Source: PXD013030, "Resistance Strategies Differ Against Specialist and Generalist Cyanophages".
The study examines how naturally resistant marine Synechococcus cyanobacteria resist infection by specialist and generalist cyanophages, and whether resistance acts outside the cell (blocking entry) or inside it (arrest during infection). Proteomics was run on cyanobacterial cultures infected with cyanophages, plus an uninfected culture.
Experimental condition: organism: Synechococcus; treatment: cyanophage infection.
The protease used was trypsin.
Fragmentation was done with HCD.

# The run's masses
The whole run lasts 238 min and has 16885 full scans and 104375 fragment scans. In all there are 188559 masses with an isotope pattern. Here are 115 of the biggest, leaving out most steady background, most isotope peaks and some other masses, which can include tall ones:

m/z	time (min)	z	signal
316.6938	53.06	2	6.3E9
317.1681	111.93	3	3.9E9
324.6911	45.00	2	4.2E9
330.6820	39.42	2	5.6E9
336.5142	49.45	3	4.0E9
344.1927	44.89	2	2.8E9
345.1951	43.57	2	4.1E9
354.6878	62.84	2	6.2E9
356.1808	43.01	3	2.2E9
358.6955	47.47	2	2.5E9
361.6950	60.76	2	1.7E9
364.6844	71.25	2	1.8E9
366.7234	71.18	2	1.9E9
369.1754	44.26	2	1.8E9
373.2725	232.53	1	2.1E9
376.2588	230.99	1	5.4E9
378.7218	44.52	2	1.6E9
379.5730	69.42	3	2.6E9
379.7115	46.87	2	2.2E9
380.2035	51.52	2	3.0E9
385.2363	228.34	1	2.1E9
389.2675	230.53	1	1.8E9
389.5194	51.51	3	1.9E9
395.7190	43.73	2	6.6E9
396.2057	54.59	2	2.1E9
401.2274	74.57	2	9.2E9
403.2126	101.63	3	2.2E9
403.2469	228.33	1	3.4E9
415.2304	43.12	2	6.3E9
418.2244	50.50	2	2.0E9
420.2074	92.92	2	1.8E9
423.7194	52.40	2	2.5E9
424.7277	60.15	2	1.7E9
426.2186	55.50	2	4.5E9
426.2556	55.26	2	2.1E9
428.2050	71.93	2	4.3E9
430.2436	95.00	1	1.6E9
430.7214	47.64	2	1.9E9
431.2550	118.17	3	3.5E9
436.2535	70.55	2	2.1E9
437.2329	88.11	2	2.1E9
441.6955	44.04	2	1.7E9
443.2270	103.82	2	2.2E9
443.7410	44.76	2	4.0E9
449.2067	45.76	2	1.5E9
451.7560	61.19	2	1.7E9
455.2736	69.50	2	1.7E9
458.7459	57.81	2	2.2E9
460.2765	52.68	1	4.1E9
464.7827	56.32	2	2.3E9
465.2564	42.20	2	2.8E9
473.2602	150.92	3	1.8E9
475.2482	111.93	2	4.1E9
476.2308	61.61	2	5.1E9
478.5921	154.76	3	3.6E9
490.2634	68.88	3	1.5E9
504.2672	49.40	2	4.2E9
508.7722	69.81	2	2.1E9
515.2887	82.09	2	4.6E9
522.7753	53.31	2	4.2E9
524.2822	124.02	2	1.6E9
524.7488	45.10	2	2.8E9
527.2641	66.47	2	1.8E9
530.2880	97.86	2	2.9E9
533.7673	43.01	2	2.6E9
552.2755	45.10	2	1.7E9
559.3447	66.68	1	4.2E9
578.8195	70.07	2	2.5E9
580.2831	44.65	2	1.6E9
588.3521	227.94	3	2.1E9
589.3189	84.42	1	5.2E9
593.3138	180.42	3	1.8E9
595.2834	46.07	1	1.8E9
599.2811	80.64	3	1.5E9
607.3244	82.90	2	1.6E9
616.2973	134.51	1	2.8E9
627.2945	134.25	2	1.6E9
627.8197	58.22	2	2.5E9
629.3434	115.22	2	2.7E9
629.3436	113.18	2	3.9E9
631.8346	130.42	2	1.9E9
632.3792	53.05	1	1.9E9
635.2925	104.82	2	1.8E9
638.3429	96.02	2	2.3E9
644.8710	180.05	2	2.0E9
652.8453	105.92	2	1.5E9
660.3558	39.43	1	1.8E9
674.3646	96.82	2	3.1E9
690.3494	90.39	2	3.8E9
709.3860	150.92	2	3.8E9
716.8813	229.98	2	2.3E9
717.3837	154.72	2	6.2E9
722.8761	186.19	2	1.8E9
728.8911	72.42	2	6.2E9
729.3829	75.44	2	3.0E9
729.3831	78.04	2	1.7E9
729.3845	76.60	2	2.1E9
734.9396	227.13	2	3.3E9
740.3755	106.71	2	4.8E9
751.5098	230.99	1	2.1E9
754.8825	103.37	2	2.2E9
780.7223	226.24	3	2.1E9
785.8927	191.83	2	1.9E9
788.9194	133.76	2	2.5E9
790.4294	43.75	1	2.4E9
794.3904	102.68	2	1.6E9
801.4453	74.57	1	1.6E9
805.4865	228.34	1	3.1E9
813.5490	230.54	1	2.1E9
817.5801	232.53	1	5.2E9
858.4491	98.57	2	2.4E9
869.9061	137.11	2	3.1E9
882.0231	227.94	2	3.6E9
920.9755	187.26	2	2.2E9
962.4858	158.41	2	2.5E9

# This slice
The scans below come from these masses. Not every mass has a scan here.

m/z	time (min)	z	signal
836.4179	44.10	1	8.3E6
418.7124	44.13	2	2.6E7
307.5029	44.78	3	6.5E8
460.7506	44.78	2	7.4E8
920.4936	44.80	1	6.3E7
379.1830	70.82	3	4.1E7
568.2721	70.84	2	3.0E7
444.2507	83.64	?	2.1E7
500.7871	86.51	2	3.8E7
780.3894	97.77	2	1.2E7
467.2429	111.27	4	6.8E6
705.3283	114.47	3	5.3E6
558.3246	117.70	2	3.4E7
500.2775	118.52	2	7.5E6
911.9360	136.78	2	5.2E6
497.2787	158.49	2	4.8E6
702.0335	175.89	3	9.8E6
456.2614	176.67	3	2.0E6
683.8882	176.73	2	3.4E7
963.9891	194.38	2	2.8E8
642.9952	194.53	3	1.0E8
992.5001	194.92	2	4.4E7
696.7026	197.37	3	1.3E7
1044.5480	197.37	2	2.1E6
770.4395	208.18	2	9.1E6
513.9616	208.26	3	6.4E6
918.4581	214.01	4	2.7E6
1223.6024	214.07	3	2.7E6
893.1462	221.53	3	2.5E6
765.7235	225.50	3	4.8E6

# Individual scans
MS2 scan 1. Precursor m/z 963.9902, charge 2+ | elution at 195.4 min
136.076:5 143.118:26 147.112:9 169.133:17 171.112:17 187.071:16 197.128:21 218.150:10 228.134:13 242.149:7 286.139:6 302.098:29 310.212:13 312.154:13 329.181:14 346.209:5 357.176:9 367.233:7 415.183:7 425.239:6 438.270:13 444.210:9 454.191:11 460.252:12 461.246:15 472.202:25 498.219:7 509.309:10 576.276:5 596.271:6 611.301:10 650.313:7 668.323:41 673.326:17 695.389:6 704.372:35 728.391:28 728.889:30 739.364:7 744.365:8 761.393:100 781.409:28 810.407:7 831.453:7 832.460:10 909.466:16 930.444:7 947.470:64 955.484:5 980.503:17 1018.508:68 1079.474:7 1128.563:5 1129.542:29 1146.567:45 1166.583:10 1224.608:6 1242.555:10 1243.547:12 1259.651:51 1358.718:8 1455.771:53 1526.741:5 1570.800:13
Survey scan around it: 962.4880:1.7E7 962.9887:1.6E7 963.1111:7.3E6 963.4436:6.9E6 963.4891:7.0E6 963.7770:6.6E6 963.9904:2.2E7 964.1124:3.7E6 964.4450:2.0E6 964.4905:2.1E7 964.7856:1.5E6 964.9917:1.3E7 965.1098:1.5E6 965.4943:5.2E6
Assignments:
147.112  y1 +K
218.150  y2 +A
346.209  y3 +Q
460.252  y4 +N
704.372  y6 +PF
761.393  y7 +G
947.470  y8 +W
1018.508  y9 +A
1146.567  y10 +Q
1259.651  y11 +L
1358.718  y12 +V
1455.771  y13 +P
728.391  y13^2
1570.800  y14 +D
171.112  b2 +GI
228.134  b3 +G
357.176  b4 +E
472.202  b5 +D
668.323  b7 +PV
781.409  b8 +L
909.466  b9 +Q
980.503  b10 +A
1166.583  b11 +W
329.181  y3-NH3
744.365  y7-NH3
930.444  y8-NH3
1129.542  y10-NH3
454.191  b5-H2O
650.313  b7-H2O
143.118  a2
444.210  a5
169.133  int. PV-CO
187.071  int. GE
197.128  int. PV
242.149  int. LQ
302.098  int. GED
310.212  int. PVL
312.154  int. DPV
415.183  int. IGED
425.239  int. DPVL
438.270  int. PVLQ
509.309  int. PVLQA
695.389  int. PVLQAW
728.889  y13^2 isotope
Interpretation: GIGEDPVLQAWGPFNQAK (very strong)

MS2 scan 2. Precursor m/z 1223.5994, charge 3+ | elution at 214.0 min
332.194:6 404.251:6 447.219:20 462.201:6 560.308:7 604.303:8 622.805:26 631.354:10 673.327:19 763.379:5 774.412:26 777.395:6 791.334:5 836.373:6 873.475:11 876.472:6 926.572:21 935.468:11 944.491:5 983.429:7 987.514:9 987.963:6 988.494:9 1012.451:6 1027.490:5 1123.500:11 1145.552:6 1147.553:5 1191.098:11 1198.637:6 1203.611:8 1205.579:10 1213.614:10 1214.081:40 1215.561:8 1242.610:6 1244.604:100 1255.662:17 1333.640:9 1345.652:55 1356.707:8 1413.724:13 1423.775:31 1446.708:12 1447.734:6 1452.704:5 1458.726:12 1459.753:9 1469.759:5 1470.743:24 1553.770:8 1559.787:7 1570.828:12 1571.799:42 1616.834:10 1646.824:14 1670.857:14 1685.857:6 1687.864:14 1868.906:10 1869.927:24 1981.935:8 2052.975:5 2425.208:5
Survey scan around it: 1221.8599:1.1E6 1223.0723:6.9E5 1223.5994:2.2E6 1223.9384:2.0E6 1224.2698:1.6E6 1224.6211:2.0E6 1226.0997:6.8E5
Assignments:
604.303  y5
774.412  y7 +GL
873.475  y8 +V
987.514  y9 +N
1147.553  y10 +C(cam)
1244.604  y11 +P
622.805  y11^2
1345.652  y12 +T
673.327  y12^2
1458.726  y13 +I
1559.787  y14 +T
1646.824  y15 +S
1981.935  y18 +N(deam)GY
2052.975  y19 +A
791.334  b8
1123.500  b11 +FGK
1333.640  b13 +PI
1446.708  b14 +L
1616.834  b16 +GI
1687.864  b17 +A
2425.208  b24
1670.857  b17-NH3
Interpretation: AVGFGDEDFGKPILGIAN(deam)GYSTITPC(cam)NVGLNDLSR (strong)

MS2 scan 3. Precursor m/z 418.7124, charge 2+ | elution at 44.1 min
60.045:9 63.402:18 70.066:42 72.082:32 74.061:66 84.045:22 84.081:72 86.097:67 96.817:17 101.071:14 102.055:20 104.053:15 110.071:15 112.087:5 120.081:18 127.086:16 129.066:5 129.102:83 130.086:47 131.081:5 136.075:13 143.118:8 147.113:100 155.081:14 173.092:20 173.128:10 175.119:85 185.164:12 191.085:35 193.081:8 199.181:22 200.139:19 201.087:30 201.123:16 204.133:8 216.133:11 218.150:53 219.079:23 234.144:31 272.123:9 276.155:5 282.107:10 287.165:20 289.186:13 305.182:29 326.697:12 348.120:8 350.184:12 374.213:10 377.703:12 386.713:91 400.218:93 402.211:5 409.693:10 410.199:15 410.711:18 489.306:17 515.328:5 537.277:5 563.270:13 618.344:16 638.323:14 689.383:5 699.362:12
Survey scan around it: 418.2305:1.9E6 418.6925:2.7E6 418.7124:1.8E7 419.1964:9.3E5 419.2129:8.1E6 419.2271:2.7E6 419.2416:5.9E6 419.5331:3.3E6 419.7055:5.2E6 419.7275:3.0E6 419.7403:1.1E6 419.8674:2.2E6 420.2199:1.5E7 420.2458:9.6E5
Assignments:
147.113  y1 +K
234.144  y2 +S
305.182  y3 +A
489.306  y5 +AL
618.344  y6 +E
689.383  y7 +A
219.079  b2 +M(ox)A
348.120  b3 +E
129.102  y1-H2O
130.086  y1-NH3
216.133  y2-H2O
201.123  y4-NH3^2
155.081  b2-CH4SO
191.085  a2
386.713  parent-CH4SO^2
410.199  parent-NH3^2
272.123  int. AEA
60.045  imm(S)
84.045  imm(E-H2O)
84.081  imm(K-NH3)
86.097  imm(L/I)
102.055  imm(E)
104.053  imm(M)
Interpretation: M(ox)AEALASK (very strong)

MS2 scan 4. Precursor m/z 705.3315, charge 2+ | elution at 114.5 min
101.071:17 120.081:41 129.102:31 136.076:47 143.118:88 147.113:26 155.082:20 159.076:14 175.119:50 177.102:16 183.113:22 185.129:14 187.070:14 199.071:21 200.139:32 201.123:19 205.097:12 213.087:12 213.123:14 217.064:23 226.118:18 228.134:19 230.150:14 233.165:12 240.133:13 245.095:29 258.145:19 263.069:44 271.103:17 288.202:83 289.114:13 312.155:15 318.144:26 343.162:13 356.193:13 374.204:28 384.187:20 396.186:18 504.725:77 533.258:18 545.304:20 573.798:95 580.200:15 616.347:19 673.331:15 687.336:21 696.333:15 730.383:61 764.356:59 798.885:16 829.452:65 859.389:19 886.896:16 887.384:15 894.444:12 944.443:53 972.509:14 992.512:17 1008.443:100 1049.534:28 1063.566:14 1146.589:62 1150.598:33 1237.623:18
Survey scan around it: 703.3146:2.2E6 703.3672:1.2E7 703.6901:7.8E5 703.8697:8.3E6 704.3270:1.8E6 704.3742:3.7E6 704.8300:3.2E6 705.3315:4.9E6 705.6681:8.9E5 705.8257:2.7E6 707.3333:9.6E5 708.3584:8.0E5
Assignments:
175.119  y1 +R
288.202  y2 +L
545.304  y5 +AAD
616.347  y6 +A
730.383  y7 +N
829.452  y8 +V
992.512  y9 +Y
1049.534  y10 +G
1146.589  y11 +P
573.798  y11^2
263.069  b2 +M(ox)D
199.071  b2-CH4SO
318.144  int. PGY
356.193  int. VNAA
136.076  imm(Y)
Interpretation: M(ox)DPGYVNAAADLR as its M+1 isotope (very strong)

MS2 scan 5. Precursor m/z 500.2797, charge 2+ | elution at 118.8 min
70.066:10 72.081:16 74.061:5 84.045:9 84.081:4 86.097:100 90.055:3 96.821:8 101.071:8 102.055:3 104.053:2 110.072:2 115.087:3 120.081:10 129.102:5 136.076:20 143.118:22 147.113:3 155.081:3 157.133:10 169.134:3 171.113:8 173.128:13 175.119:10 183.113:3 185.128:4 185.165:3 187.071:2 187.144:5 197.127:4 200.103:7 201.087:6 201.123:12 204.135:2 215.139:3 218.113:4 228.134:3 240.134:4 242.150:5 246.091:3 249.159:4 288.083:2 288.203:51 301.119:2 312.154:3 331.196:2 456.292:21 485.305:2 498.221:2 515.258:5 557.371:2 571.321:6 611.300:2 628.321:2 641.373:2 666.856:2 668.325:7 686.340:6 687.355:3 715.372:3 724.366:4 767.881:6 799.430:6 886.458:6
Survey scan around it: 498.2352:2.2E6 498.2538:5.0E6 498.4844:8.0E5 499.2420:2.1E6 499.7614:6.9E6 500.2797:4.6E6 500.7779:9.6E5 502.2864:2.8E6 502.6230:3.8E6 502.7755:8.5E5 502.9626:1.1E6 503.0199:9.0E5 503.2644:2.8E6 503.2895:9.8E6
Assignments:
175.119  y1 +R
288.203  y2 +L
456.292  y4 +PA
571.321  y5 +D
686.340  y6 +D
799.430  y7 +L
886.458  y8 +S
201.123  b2 +LS
183.113  b2-H2O
173.128  a2
157.133  int. AL-CO
185.128  int. AL
70.066  imm(P)
86.097  imm(L/I)
Interpretation: LSLDDPALR (strong)

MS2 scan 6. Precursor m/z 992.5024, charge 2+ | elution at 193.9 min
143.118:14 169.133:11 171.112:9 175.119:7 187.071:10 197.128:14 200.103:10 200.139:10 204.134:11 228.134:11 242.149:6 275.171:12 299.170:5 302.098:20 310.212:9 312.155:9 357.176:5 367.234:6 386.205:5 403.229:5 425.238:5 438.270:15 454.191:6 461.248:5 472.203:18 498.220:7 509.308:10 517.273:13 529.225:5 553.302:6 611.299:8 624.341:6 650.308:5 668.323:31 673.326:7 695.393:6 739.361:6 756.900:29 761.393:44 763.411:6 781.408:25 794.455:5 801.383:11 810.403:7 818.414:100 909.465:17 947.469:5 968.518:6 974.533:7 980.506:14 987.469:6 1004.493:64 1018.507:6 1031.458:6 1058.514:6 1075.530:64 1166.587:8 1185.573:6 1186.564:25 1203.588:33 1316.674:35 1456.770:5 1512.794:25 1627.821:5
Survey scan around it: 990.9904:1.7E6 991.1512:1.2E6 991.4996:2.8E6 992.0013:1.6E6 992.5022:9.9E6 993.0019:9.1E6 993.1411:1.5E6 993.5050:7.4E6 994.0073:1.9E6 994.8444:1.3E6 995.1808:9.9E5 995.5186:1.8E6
Assignments: no assignments
Interpretation: unknown

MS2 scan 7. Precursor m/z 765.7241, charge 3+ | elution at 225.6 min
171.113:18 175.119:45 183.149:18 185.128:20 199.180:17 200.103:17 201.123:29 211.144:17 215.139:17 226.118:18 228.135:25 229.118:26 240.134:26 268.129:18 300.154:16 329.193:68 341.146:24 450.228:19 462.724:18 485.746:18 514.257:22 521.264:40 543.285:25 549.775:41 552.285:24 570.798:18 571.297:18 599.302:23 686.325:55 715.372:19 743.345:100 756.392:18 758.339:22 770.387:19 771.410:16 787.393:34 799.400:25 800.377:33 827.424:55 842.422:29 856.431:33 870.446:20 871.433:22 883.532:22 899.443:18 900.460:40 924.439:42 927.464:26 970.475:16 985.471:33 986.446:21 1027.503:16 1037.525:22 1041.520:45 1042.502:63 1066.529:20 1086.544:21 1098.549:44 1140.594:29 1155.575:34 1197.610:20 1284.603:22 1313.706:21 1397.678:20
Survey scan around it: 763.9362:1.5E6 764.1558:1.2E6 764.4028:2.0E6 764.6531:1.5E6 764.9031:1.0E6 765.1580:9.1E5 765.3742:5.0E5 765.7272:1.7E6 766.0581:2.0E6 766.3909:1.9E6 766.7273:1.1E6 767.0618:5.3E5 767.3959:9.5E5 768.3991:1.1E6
Assignments:
300.154  y6^2
686.325  y7 +S
856.431  y9 +IG
927.464  y10 +A
1042.502  y11 +D
1155.575  y12 +I
543.285  b5
743.345  b7 +AE
842.422  b8 +V
970.475  b9 +Q
485.746  b9^2
1041.520  b10 +A
521.264  b10^2
1140.594  b11 +V
570.798  b11^2
1037.525  b21-H2O^2
1066.529  b22-NH3^2
571.297  b11^2 isotope
Interpretation: KADIDAEVQAVIDAIGSSH(cam)GGGK (weak); KADIDAEVQAVID(cam)AIGSSHGGGK (very weak)

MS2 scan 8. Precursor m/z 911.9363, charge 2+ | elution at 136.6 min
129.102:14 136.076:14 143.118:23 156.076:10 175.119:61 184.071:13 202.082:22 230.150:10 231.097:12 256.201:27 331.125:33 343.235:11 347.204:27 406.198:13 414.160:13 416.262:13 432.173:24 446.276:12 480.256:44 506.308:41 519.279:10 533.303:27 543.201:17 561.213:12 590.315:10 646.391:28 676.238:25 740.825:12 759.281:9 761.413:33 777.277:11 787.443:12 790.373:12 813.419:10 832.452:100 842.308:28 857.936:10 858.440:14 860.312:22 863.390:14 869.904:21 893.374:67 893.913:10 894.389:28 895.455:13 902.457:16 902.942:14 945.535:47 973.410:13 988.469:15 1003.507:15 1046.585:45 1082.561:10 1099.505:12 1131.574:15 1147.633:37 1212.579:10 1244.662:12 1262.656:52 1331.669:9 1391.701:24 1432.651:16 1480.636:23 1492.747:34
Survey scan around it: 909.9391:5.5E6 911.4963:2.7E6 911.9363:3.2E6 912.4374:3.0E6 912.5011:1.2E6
Assignments:
175.119  y1 +R
347.204  y3 +AT
446.276  y4 +V
533.303  y5 +S
646.391  y6 +L
761.413  y7 +D
832.452  y8 +A
945.535  y9 +I
1046.585  y10 +T
1147.633  y11 +T
1262.656  y12 +D
1391.701  y13 +E
1492.747  y14 +T
202.082  b2 +(cam)-SG
331.125  b3 +E
432.173  b4 +T
561.213  b5 +E
676.238  b6 +D
184.071  b2-H2O
414.160  b4-H2O
543.201  b5-H2O
759.281  b7-H2O
973.410  b9-H2O
231.097  int. ET
Interpretation: (cam)-SGETEDTTIADLSVATR (moderate)

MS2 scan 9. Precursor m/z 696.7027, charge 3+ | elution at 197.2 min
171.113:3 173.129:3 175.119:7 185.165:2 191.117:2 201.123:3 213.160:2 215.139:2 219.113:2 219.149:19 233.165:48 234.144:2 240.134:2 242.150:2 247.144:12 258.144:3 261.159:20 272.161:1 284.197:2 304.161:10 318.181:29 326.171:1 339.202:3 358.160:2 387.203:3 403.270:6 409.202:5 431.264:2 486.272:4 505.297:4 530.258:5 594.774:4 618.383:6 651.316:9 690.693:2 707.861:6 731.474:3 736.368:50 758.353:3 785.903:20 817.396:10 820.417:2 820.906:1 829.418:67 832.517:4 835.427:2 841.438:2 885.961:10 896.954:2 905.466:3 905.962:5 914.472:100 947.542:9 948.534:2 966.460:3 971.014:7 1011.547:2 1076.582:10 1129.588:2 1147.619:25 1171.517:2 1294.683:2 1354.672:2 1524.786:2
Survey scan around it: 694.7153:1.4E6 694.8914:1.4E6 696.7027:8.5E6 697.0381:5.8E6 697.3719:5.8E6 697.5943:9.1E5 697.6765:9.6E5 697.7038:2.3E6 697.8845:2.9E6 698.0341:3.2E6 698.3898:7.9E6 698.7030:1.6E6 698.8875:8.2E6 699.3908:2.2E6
Assignments:
175.119  y1 +R
304.161  y2 +E
530.258  y4 +PE
817.396  y6 +MR
409.202  y6^2
594.774  y9^2 +QQD
651.316  y10^2 +I
707.861  y11^2 +L
736.368  y12^2 +G
785.903  y13^2 +V
829.418  y14^2 +S
885.961  y15^2 +L
914.472  y16^2 +G
971.014  y17^2 +L
261.159  b2 +FL
318.181  b3 +G
431.264  b4 +L
1171.517  y9-NH3
820.417  y14-H2O^2
820.906  y14-NH3^2
905.466  y16-H2O^2
905.962  y16-NH3^2
233.165  a2
403.270  a4
690.693  parent-H2O^3
171.113  int. LG
173.129  int. LS-CO
201.123  int. LS
240.134  int. GLS-H2O
242.150  int. IQ
258.144  int. GLS
284.197  int. LGL
Interpretation: FLGLSVGLIQQDMRPEER (very strong)

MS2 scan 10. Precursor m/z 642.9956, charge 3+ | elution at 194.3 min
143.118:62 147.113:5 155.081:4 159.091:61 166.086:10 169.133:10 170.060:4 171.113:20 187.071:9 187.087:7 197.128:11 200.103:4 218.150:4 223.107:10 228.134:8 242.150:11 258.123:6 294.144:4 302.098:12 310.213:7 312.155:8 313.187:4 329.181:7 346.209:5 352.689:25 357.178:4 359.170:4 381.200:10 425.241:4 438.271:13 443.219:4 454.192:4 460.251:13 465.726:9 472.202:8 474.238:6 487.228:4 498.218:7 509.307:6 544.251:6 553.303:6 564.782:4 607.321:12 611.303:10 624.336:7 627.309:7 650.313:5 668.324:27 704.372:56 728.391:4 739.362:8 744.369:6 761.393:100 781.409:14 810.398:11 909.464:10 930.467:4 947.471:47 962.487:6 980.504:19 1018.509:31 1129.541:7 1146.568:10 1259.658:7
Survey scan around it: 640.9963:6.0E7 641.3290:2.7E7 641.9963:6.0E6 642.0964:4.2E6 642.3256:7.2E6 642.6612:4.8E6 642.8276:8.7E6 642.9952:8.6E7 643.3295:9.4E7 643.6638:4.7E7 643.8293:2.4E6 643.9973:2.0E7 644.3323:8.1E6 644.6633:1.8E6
Same neutral mass as scan 1, at another charge. The peaks in common include that scan's y4, y6, y7, y8, y9, y10, y11 and y13^2.
Assignments:
147.113  y1 +K
218.150  y2 +A
346.209  y3 +Q
460.251  y4 +N
607.321  y5 +F
704.372  y6 +P
352.689  y6^2
761.393  y7 +G
381.200  y7^2
947.471  y8 +W
474.238  y8^2
1018.509  y9 +A
1146.568  y10 +Q
1259.658  y11 +L
728.391  y13^2 +PV
171.113  b2 +GI
228.134  b3 +G
357.178  b4 +E
472.202  b5 +D
668.324  b7 +PV
781.409  b8 +L
909.464  b9 +Q
980.504  b10 +A
329.181  y3-NH3
744.369  y7-NH3
465.726  y8-NH3^2
1129.541  y10-NH3
454.192  b5-H2O
650.313  b7-H2O
962.487  b10-H2O
143.118  a2
155.081  int. GP
169.133  int. PV-CO
187.071  int. GE
197.128  int. PV
200.103  int. QA
242.150  int. LQ
258.123  int. AW
302.098  int. GED
310.213  int. PVL
312.155  int. DPV
313.187  int. LQA
359.170  int. PFN
425.241  int. DPVL
438.271  int. PVLQ
487.228  int. PFNQ
509.307  int. PVLQA
159.091  imm(W)
Interpretation: GIGEDPVLQAWGPFNQAK (very strong)

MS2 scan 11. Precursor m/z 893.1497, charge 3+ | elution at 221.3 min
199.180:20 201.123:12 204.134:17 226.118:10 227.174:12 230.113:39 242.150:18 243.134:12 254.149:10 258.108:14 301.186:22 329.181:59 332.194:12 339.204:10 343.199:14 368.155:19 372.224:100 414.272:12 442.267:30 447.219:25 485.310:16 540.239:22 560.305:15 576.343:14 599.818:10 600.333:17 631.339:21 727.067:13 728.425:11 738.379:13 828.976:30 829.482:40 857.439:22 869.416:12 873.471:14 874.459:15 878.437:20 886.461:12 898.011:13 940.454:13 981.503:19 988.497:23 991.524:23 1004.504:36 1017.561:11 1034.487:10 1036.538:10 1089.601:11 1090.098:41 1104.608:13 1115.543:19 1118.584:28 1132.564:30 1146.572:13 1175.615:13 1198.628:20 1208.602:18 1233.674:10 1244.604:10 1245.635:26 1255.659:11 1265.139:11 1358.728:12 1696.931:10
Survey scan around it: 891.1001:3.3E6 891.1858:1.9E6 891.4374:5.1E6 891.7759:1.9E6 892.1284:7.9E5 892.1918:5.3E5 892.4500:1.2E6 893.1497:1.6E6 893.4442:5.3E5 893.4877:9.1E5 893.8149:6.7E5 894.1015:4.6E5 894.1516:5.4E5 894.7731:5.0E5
Assignments:
204.134  y2 +GK
372.224  y4 +PA
485.310  y5 +L
600.333  y6 +D
857.439  y8 +EQ
1004.504  y9 +F
1132.564  y10 +Q
1358.728  y12 +LL
1696.931  y15 +PLQ
1118.584  y20^2
230.113  b3 +SAA
329.181  b4 +V
442.267  b5 +L
981.503  b10
1115.543  y10-NH3
301.186  a4
414.272  a5
226.118  int. PAG
242.150  int. AAV
339.204  int. QPL
540.239  int. PEGQQ
Interpretation: SAAVLPEGQQPLQLLQFEQDLPAGK (strong)

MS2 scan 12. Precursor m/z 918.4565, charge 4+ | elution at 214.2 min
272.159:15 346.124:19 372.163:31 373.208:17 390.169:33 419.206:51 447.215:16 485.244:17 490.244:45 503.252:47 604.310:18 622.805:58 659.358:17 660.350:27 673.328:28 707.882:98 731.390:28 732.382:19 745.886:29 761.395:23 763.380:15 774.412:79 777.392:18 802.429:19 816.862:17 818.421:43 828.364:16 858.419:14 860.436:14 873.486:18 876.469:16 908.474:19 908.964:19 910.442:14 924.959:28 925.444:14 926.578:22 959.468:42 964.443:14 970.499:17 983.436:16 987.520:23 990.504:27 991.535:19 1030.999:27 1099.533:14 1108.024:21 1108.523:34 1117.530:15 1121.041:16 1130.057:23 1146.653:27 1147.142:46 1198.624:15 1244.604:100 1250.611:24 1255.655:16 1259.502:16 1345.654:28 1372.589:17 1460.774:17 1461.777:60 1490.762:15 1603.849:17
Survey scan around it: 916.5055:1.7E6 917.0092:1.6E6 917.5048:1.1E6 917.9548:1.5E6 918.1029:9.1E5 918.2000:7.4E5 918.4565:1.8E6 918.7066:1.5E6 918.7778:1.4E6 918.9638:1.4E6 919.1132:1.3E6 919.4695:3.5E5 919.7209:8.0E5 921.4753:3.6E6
Assignments:
604.310  y5
774.412  y7 +GL
873.486  y8 +V
987.520  y9 +N
1244.604  y11 +PC(cam)
622.805  y11^2
1345.654  y12 +T
673.328  y12^2
970.499  y9-NH3
924.959  y17-H2O^2
925.444  y17-NH3^2
Interpretation: AVGFGDEDFGKPILGIAN(deam)GYSTITPC(cam)NVGLNDLSR as its M+2 isotope (weak); AVGFGDEDFGKPILGIANGYSTITPC(cam)NVGLNDLSR as its M+3 isotope (very weak)

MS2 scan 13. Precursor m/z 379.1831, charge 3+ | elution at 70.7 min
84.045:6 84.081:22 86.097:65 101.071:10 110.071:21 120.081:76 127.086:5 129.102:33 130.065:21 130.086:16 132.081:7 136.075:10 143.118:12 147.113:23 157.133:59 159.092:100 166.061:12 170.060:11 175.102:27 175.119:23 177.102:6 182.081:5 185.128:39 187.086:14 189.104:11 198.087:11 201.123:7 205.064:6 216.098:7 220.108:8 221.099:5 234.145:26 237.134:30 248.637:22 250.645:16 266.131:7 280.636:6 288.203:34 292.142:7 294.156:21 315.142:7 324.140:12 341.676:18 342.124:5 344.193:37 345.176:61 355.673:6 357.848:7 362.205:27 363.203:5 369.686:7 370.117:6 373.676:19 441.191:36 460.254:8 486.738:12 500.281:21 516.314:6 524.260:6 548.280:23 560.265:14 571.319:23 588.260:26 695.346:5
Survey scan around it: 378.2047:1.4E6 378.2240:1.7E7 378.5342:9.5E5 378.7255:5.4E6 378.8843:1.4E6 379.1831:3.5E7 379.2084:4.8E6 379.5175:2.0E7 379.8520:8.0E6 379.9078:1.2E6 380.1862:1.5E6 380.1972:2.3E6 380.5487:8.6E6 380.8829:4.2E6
Assignments:
147.113  y1 +K
234.145  y2 +S
362.205  y3 +Q
548.280  y4 +W
695.346  y5 +F
237.134  b2 +VH
294.156  b3 +G
441.191  b4 +M(ox)
221.099  b4^2
588.260  b5 +F
129.102  y1-H2O
130.086  y1-NH3
344.193  y3-H2O
345.176  y3-NH3
266.131  y4-NH3^2
524.260  b5-CH4SO
560.265  a5
357.848  parent-CH4SO^3
198.087  int. QS-H2O
205.064  int. GM(ox)
216.098  int. QS
342.124  int. HGM(ox)
84.045  imm(Q-NH3)
84.081  imm(K-NH3)
101.071  imm(Q)
110.071  imm(H)
120.081  imm(F)
159.092  imm(W)
Interpretation: VHGM(ox)FWQSK (very strong)

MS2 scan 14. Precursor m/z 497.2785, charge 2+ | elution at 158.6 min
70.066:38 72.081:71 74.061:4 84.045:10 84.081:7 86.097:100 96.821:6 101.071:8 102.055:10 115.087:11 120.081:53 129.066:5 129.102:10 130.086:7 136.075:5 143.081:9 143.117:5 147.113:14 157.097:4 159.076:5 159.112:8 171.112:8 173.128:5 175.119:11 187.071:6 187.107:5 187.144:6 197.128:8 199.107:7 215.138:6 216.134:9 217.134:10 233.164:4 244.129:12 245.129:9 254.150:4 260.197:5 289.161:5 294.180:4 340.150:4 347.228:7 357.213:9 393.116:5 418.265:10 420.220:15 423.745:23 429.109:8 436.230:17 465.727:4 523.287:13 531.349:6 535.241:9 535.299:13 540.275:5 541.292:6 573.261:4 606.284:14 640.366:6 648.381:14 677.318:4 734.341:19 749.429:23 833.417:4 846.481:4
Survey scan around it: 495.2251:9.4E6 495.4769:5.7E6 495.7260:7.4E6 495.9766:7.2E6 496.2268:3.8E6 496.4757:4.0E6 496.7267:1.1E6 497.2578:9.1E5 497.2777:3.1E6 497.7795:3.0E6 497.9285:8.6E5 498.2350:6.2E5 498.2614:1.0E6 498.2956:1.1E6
Assignments:
175.119  y1 +R
289.161  y3 +GG
436.230  y4 +F
535.299  y5 +V
648.381  y6 +L
749.429  y7 +T
846.481  y8 +P
423.745  y8^2
245.129  b2 +FP
217.134  a2
171.112  int. PT-CO
187.144  int. TL-CO
197.128  int. TL-H2O
199.107  int. PT
215.138  int. TL
70.066  imm(P)
72.081  imm(V)
74.061  imm(T)
86.097  imm(L/I)
120.081  imm(F)
Interpretation: FPTLVFGGR (very strong)

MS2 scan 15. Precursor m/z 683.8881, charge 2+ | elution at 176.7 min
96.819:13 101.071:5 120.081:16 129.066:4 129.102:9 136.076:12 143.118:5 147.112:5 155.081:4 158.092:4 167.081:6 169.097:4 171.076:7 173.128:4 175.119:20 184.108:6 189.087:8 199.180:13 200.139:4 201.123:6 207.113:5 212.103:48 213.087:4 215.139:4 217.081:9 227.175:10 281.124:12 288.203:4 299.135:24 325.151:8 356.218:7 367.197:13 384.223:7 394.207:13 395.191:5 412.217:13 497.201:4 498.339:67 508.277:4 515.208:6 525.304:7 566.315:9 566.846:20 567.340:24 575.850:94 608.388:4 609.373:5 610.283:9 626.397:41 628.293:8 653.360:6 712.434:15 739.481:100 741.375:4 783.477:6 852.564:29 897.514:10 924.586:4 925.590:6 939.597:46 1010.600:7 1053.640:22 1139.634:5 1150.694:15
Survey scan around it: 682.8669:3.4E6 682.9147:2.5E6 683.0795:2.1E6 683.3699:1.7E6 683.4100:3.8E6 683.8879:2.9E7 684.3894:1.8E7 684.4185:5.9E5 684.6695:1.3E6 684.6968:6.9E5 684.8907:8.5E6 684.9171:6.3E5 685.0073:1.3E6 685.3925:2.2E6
Assignments:
175.119  y1 +R
288.203  y2 +L
498.339  y4 +PL
626.397  y5 +Q
739.481  y6 +L
852.564  y7 +I
939.597  y8 +S
1053.640  y9 +N
1150.694  y10 +P
575.850  y10^2
217.081  b2 +TD
515.208  b5 +PNS
628.293  b6 +I
741.375  b7 +L
158.092  y1-NH3
609.373  y5-NH3
566.846  y10-H2O^2
567.340  y10-NH3^2
497.201  b5-H2O
610.283  b6-H2O
189.087  a2
173.128  int. SI-CO
184.108  int. PN-CO
199.180  int. IL-CO
201.123  int. SI
212.103  int. PN
213.087  int. DP
227.175  int. IL
281.124  int. PNS-H2O
299.135  int. PNS
412.217  int. PNSI
525.304  int. PNSIL
653.360  int. PNSILQ
101.071  imm(Q)
Interpretation: TDPNSILQPLLR (very strong)

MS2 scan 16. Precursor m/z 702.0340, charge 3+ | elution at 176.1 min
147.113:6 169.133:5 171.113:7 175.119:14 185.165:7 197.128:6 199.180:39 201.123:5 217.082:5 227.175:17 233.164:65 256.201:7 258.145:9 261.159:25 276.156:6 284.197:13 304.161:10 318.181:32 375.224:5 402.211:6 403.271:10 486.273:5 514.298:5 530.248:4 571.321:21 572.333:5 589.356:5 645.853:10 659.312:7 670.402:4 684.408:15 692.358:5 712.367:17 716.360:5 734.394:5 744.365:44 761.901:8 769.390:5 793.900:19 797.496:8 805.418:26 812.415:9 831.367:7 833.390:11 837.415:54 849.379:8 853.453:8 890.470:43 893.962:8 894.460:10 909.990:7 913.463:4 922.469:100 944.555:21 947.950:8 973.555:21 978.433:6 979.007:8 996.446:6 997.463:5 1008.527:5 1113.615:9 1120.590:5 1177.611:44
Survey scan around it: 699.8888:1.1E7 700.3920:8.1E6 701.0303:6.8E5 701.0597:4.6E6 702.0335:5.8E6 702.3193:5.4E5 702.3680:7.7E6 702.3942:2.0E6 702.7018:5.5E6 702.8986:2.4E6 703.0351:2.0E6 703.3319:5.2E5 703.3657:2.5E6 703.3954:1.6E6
Against scan 9, the neutral mass is about 15.99 Da heavier. Shared peaks include that scan's b2, b3, y1 and y2. Shifted by that mass, divided by the ion's charge: scan 9's y6 to 833.390, y10^2 to 659.312, y12^2 to 744.365, y13^2 to 793.900, y14^2 to 837.415.
Assignments:
175.119  y1 +R
304.161  y2 +E
833.390  y6
659.312  y10^2
744.365  y12^2 +GL
793.900  y13^2 +V
837.415  y14^2 +S
893.962  y15^2 +L
922.469  y16^2 +G
979.007  y17^2 +L
261.159  b2 +FL
318.181  b3 +G
769.390  y6-CH4SO
712.367  y12-CH4SO^2
761.901  y13-CH4SO^2
805.418  y14-CH4SO^2
890.470  y16-CH4SO^2
913.463  y16-H2O^2
233.164  a2
171.113  int. LG
199.180  int. LI-CO
201.123  int. LS
227.175  int. LI
258.145  int. GLS
284.197  int. LGL
894.460  y15^2 isotope
Interpretation: FLGLSVGLIQQDM(ox)RPEER (very strong)

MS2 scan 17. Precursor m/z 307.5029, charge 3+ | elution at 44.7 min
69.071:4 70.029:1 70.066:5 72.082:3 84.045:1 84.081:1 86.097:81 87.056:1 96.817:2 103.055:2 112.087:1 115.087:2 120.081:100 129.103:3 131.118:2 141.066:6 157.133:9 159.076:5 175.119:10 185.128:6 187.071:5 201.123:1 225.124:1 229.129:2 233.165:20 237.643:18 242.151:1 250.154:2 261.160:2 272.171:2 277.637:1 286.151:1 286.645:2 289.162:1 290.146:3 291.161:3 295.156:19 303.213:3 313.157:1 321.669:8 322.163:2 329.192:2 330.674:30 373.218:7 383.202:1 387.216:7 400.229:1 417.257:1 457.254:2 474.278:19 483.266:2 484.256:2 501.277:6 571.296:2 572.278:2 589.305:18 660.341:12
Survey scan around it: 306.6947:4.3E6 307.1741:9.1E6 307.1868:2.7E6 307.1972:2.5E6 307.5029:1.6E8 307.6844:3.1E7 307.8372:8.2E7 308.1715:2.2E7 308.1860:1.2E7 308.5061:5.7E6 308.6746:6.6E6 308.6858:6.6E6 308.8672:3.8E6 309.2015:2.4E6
Assignments:
175.119  y1 +R
303.213  y2 +K
417.257  y3 +N
474.278  y4 +G
237.643  y4^2
589.305  y5 +D
295.156  y5^2
660.341  y6 +A
330.674  y6^2
387.216  y7^2 +I
261.160  b2 +FI
400.229  y3-NH3
457.254  y4-NH3
229.129  y4-NH3^2
571.296  y5-H2O
572.278  y5-NH3
286.151  y5-H2O^2
286.645  y5-NH3^2
321.669  y6-H2O^2
322.163  y6-NH3^2
233.165  a2
157.133  int. IA-CO
159.076  int. AD-CO
185.128  int. IA
187.071  int. AD
84.081  imm(K-NH3)
86.097  imm(L/I)
87.056  imm(N)
112.087  imm(R-NH3)
120.081  imm(F)
Interpretation: FIADGNKR (very strong)

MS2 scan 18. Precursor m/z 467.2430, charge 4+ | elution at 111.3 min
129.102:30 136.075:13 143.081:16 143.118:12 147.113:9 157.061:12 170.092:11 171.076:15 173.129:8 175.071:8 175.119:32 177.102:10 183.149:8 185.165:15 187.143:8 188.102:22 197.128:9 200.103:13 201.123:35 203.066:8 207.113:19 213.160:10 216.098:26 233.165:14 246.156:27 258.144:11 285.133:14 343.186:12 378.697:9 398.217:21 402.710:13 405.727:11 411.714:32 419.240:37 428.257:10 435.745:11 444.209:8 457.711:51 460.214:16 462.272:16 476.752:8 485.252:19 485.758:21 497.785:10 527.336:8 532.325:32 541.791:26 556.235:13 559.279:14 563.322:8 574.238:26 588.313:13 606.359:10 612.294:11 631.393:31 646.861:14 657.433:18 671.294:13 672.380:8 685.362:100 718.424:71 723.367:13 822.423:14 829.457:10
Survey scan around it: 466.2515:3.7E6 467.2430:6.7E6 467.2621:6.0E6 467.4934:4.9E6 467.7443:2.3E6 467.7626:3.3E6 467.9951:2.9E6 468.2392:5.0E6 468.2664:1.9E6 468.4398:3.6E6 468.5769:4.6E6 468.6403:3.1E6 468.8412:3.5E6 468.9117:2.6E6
Assignments:
175.119  y1 +R
246.156  y2 +A
588.313  y5 +NEV
685.362  y6 +P
343.186  y6^2
822.423  y7 +H
411.714  y7^2
485.252  y8^2 +F
541.791  y9^2 +L
646.861  y11^2 +PL
203.066  b2 +SD
574.238  b5 +QKD
671.294  b6 +P
402.710  y7-H2O^2
556.235  b5-H2O
175.071  a2
398.217  int. LFH
Interpretation: SDQKDPLLFHPNEVAR (very strong)

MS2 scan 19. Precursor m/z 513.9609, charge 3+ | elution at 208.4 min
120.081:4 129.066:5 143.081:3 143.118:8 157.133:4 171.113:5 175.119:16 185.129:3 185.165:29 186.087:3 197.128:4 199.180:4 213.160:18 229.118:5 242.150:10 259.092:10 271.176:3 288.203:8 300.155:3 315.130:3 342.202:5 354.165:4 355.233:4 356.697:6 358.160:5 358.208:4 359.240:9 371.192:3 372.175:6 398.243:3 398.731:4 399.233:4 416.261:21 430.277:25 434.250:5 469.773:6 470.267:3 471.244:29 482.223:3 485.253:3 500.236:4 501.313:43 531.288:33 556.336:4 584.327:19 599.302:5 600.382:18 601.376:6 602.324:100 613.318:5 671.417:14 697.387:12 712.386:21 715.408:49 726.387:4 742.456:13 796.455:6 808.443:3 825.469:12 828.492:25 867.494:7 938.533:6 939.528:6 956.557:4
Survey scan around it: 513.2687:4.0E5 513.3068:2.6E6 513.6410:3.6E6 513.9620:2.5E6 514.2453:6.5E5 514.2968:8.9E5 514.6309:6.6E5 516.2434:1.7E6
Assignments:
175.119  y1 +R
288.203  y2 +L
416.261  y3 +Q
531.288  y4 +D
602.324  y5 +A
715.408  y6 +L
358.208  y6^2
828.492  y7 +L
956.557  y8 +Q
213.160  b2 +IV
342.202  b3 +E
471.244  b4 +E
584.327  b5 +I
712.386  b6 +Q
825.469  b7 +L
271.176  y2-NH3
399.233  y3-NH3
938.533  y8-H2O
939.528  y8-NH3
469.773  y8-H2O^2
470.267  y8-NH3^2
808.443  b7-NH3
185.165  a2
556.336  a5
157.133  int. LA-CO
185.129  int. LA
229.118  int. VE
242.150  int. IQ
259.092  int. EE
300.155  int. LAD
315.130  int. ADQ
354.165  int. EEI-H2O
355.233  int. IQL
358.160  int. VEE
371.192  int. EIQ
372.175  int. EEI
500.236  int. EEIQ
Interpretation: IVEEIQLLADQLR (very strong)
Apparently also in the isolation window: VIGQVEAVAAVAAAIR (3+), giving y3 359.240, y4 430.277, y5 501.313, y6 600.382, y7 671.417, b7 697.387, y8 742.456, b8 796.455, b9 867.494

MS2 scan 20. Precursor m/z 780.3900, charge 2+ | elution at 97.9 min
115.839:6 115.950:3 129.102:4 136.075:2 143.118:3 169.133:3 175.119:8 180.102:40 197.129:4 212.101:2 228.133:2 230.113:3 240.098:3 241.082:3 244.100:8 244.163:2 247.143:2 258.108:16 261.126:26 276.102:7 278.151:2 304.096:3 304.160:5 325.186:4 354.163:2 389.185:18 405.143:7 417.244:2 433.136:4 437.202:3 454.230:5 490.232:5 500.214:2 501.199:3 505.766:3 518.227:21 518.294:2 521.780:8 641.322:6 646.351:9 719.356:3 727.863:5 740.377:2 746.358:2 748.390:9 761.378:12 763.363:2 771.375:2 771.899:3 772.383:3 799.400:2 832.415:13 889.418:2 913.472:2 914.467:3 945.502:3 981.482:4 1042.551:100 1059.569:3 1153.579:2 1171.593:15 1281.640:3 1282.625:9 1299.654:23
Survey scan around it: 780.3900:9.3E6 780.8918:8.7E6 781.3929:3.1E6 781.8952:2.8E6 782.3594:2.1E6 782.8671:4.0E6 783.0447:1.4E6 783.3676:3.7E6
Assignments:
175.119  y1 +R
304.160  y2 +E
417.244  y3 +I
518.294  y4 +T
646.351  y5 +Q
761.378  y6 +D
832.415  y7 +A
945.502  y8 +L
1042.551  y9 +P
521.780  y9^2
1171.593  y10 +E
1299.654  y11 +Q
261.126  b2 +LM(ox)
389.185  b3 +Q
518.227  b4 +E
799.400  b7 +PLA
1153.579  y10-H2O
1281.640  y11-H2O
1282.625  y11-NH3
641.322  y11-H2O^2
197.129  b2-CH4SO
325.186  b3-CH4SO
454.230  b4-CH4SO
500.214  b4-H2O
501.199  b4-NH3
490.232  a4
748.390  parent-CH4SO^2
212.101  int. QT-H2O
230.113  int. QT
240.098  int. QE-H2O
258.108  int. QE
276.102  int. M(ox)Q
405.143  int. M(ox)QE
Interpretation: LM(ox)QEPLADQTIER (very strong)

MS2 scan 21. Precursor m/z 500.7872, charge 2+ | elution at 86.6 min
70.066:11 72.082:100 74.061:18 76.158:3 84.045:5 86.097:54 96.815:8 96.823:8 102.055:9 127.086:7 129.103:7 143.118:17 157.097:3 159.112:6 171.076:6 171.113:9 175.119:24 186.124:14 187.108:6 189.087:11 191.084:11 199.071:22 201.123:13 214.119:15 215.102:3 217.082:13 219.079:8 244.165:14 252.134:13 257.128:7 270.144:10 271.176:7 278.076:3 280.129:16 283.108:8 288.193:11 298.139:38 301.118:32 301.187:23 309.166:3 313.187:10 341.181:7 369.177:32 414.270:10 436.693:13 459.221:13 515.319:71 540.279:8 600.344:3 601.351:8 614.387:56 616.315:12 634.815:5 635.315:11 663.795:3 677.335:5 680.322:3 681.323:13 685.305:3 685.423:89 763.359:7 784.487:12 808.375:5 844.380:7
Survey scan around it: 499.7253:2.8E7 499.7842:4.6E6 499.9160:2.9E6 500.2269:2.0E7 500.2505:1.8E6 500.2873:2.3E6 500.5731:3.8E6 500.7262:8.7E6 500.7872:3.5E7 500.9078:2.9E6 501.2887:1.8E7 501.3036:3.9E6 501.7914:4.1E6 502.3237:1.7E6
Assignments:
244.165  y2 +PK
301.187  y3 +G
414.270  y4 +L
515.319  y5 +T
614.387  y6 +V
685.423  y7 +A
784.487  y8 +V
217.082  b2 +ES
129.103  y1-H2O
199.071  b2-H2O
298.139  b3-H2O
369.177  b4-H2O
102.055  a1
189.087  a2
143.118  int. VA-CO
159.112  int. SV-CO
171.113  int. VA
187.108  int. SV
201.123  int. VT
70.066  imm(P)
72.082  imm(V)
74.061  imm(T)
84.045  imm(E-H2O)
86.097  imm(L/I)
Interpretation: ESVAVTLGPK (very strong)

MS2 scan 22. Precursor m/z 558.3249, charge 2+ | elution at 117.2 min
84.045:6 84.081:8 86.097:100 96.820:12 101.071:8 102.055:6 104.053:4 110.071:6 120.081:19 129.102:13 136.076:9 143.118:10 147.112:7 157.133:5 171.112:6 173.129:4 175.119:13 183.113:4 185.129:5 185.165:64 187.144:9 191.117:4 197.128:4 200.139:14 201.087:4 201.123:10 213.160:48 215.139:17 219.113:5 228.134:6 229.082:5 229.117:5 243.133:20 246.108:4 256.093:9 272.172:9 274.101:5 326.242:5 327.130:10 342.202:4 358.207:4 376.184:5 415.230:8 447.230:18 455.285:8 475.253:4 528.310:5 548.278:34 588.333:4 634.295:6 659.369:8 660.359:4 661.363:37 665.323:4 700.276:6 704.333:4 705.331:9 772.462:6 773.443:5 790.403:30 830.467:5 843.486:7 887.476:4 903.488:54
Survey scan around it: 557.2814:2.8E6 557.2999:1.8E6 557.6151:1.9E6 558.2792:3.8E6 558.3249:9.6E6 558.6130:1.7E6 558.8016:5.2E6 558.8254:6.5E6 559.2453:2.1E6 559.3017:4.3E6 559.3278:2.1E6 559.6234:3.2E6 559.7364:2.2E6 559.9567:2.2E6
Assignments:
175.119  y1 +R
447.230  y4 +GQS
548.278  y5 +T
661.363  y6 +I
790.403  y7 +E
903.488  y8 +L
213.160  b2 +LV
326.242  b3 +L
455.285  b4 +E
185.165  a2
187.144  int. IT-CO
197.128  int. IT-H2O
215.139  int. IT
243.133  int. LE
342.202  int. VLE
84.045  imm(E-H2O)
86.097  imm(L/I)
101.071  imm(Q)
102.055  imm(E)
Interpretation: LVLEITGQSR (very strong)

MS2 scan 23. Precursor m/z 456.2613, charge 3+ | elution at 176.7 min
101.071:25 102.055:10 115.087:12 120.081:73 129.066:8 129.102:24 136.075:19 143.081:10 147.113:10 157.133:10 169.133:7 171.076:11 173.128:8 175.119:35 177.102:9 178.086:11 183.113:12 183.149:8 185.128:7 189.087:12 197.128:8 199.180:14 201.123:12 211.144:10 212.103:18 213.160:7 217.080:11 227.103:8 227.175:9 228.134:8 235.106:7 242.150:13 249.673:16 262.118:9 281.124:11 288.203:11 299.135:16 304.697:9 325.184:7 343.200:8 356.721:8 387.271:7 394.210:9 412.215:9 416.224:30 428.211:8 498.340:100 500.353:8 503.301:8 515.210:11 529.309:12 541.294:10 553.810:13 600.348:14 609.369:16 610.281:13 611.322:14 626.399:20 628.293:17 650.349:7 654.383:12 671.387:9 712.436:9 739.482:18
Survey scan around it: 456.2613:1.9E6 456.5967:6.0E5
The same neutral mass as scan 15, in a different charge state and at about the same time. Shared peaks include that scan's b2, b5, b6, y1, y2, y4, y5 and y6.
Assignments:
175.119  y1 +R
288.203  y2 +L
498.340  y4 +PL
249.673  y4^2
626.399  y5 +Q
739.482  y6 +L
217.080  b2 +TD
515.210  b5 +PNS
628.293  b6 +I
609.369  y5-NH3
610.281  b6-H2O
189.087  a2
281.124  int. PNS-H2O
299.135  int. PNS
101.071  imm(Q)
Interpretation: TDPNSILQPLLR (very strong)

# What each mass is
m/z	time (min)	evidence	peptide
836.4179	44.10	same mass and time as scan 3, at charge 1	M(ox)AEALASK
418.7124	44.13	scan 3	M(ox)AEALASK
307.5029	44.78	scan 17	FIADGNKR
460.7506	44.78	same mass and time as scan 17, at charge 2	FIADGNKR
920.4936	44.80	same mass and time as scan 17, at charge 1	FIADGNKR
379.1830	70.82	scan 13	VHGM(ox)FWQSK
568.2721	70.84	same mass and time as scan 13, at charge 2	VHGM(ox)FWQSK
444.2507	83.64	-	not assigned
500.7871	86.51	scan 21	ESVAVTLGPK
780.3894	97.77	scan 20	LM(ox)QEPLADQTIER
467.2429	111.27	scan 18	SDQKDPLLFHPNEVAR
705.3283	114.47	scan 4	M(ox)DPGYVNAAADLR as its M+1 isotope
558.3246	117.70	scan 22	LVLEITGQSR
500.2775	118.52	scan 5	LSLDDPALR
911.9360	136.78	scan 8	(cam)-SGETEDTTIADLSVATR (uncertain)
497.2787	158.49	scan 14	FPTLVFGGR
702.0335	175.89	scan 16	FLGLSVGLIQQDM(ox)RPEER
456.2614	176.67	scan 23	TDPNSILQPLLR
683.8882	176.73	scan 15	TDPNSILQPLLR
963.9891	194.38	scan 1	GIGEDPVLQAWGPFNQAK
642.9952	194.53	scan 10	GIGEDPVLQAWGPFNQAK
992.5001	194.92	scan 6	not assigned
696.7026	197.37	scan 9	FLGLSVGLIQQDMRPEER
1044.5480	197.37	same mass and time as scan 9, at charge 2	FLGLSVGLIQQDMRPEER
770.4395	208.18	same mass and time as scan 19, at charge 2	IVEEIQLLADQLR
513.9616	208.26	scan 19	IVEEIQLLADQLR
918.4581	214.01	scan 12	AVGFGDEDFGKPILGIAN(deam)GYSTITPC(cam)NVGLNDLSR as its M+2 isotope (only a guess)
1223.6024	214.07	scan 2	AVGFGDEDFGKPILGIAN(deam)GYSTITPC(cam)NVGLNDLSR
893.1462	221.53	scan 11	SAAVLPEGQQPLQLLQFEQDLPAGK
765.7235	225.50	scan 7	KADIDAEVQAVIDAIGSSH(cam)GGGK (uncertain)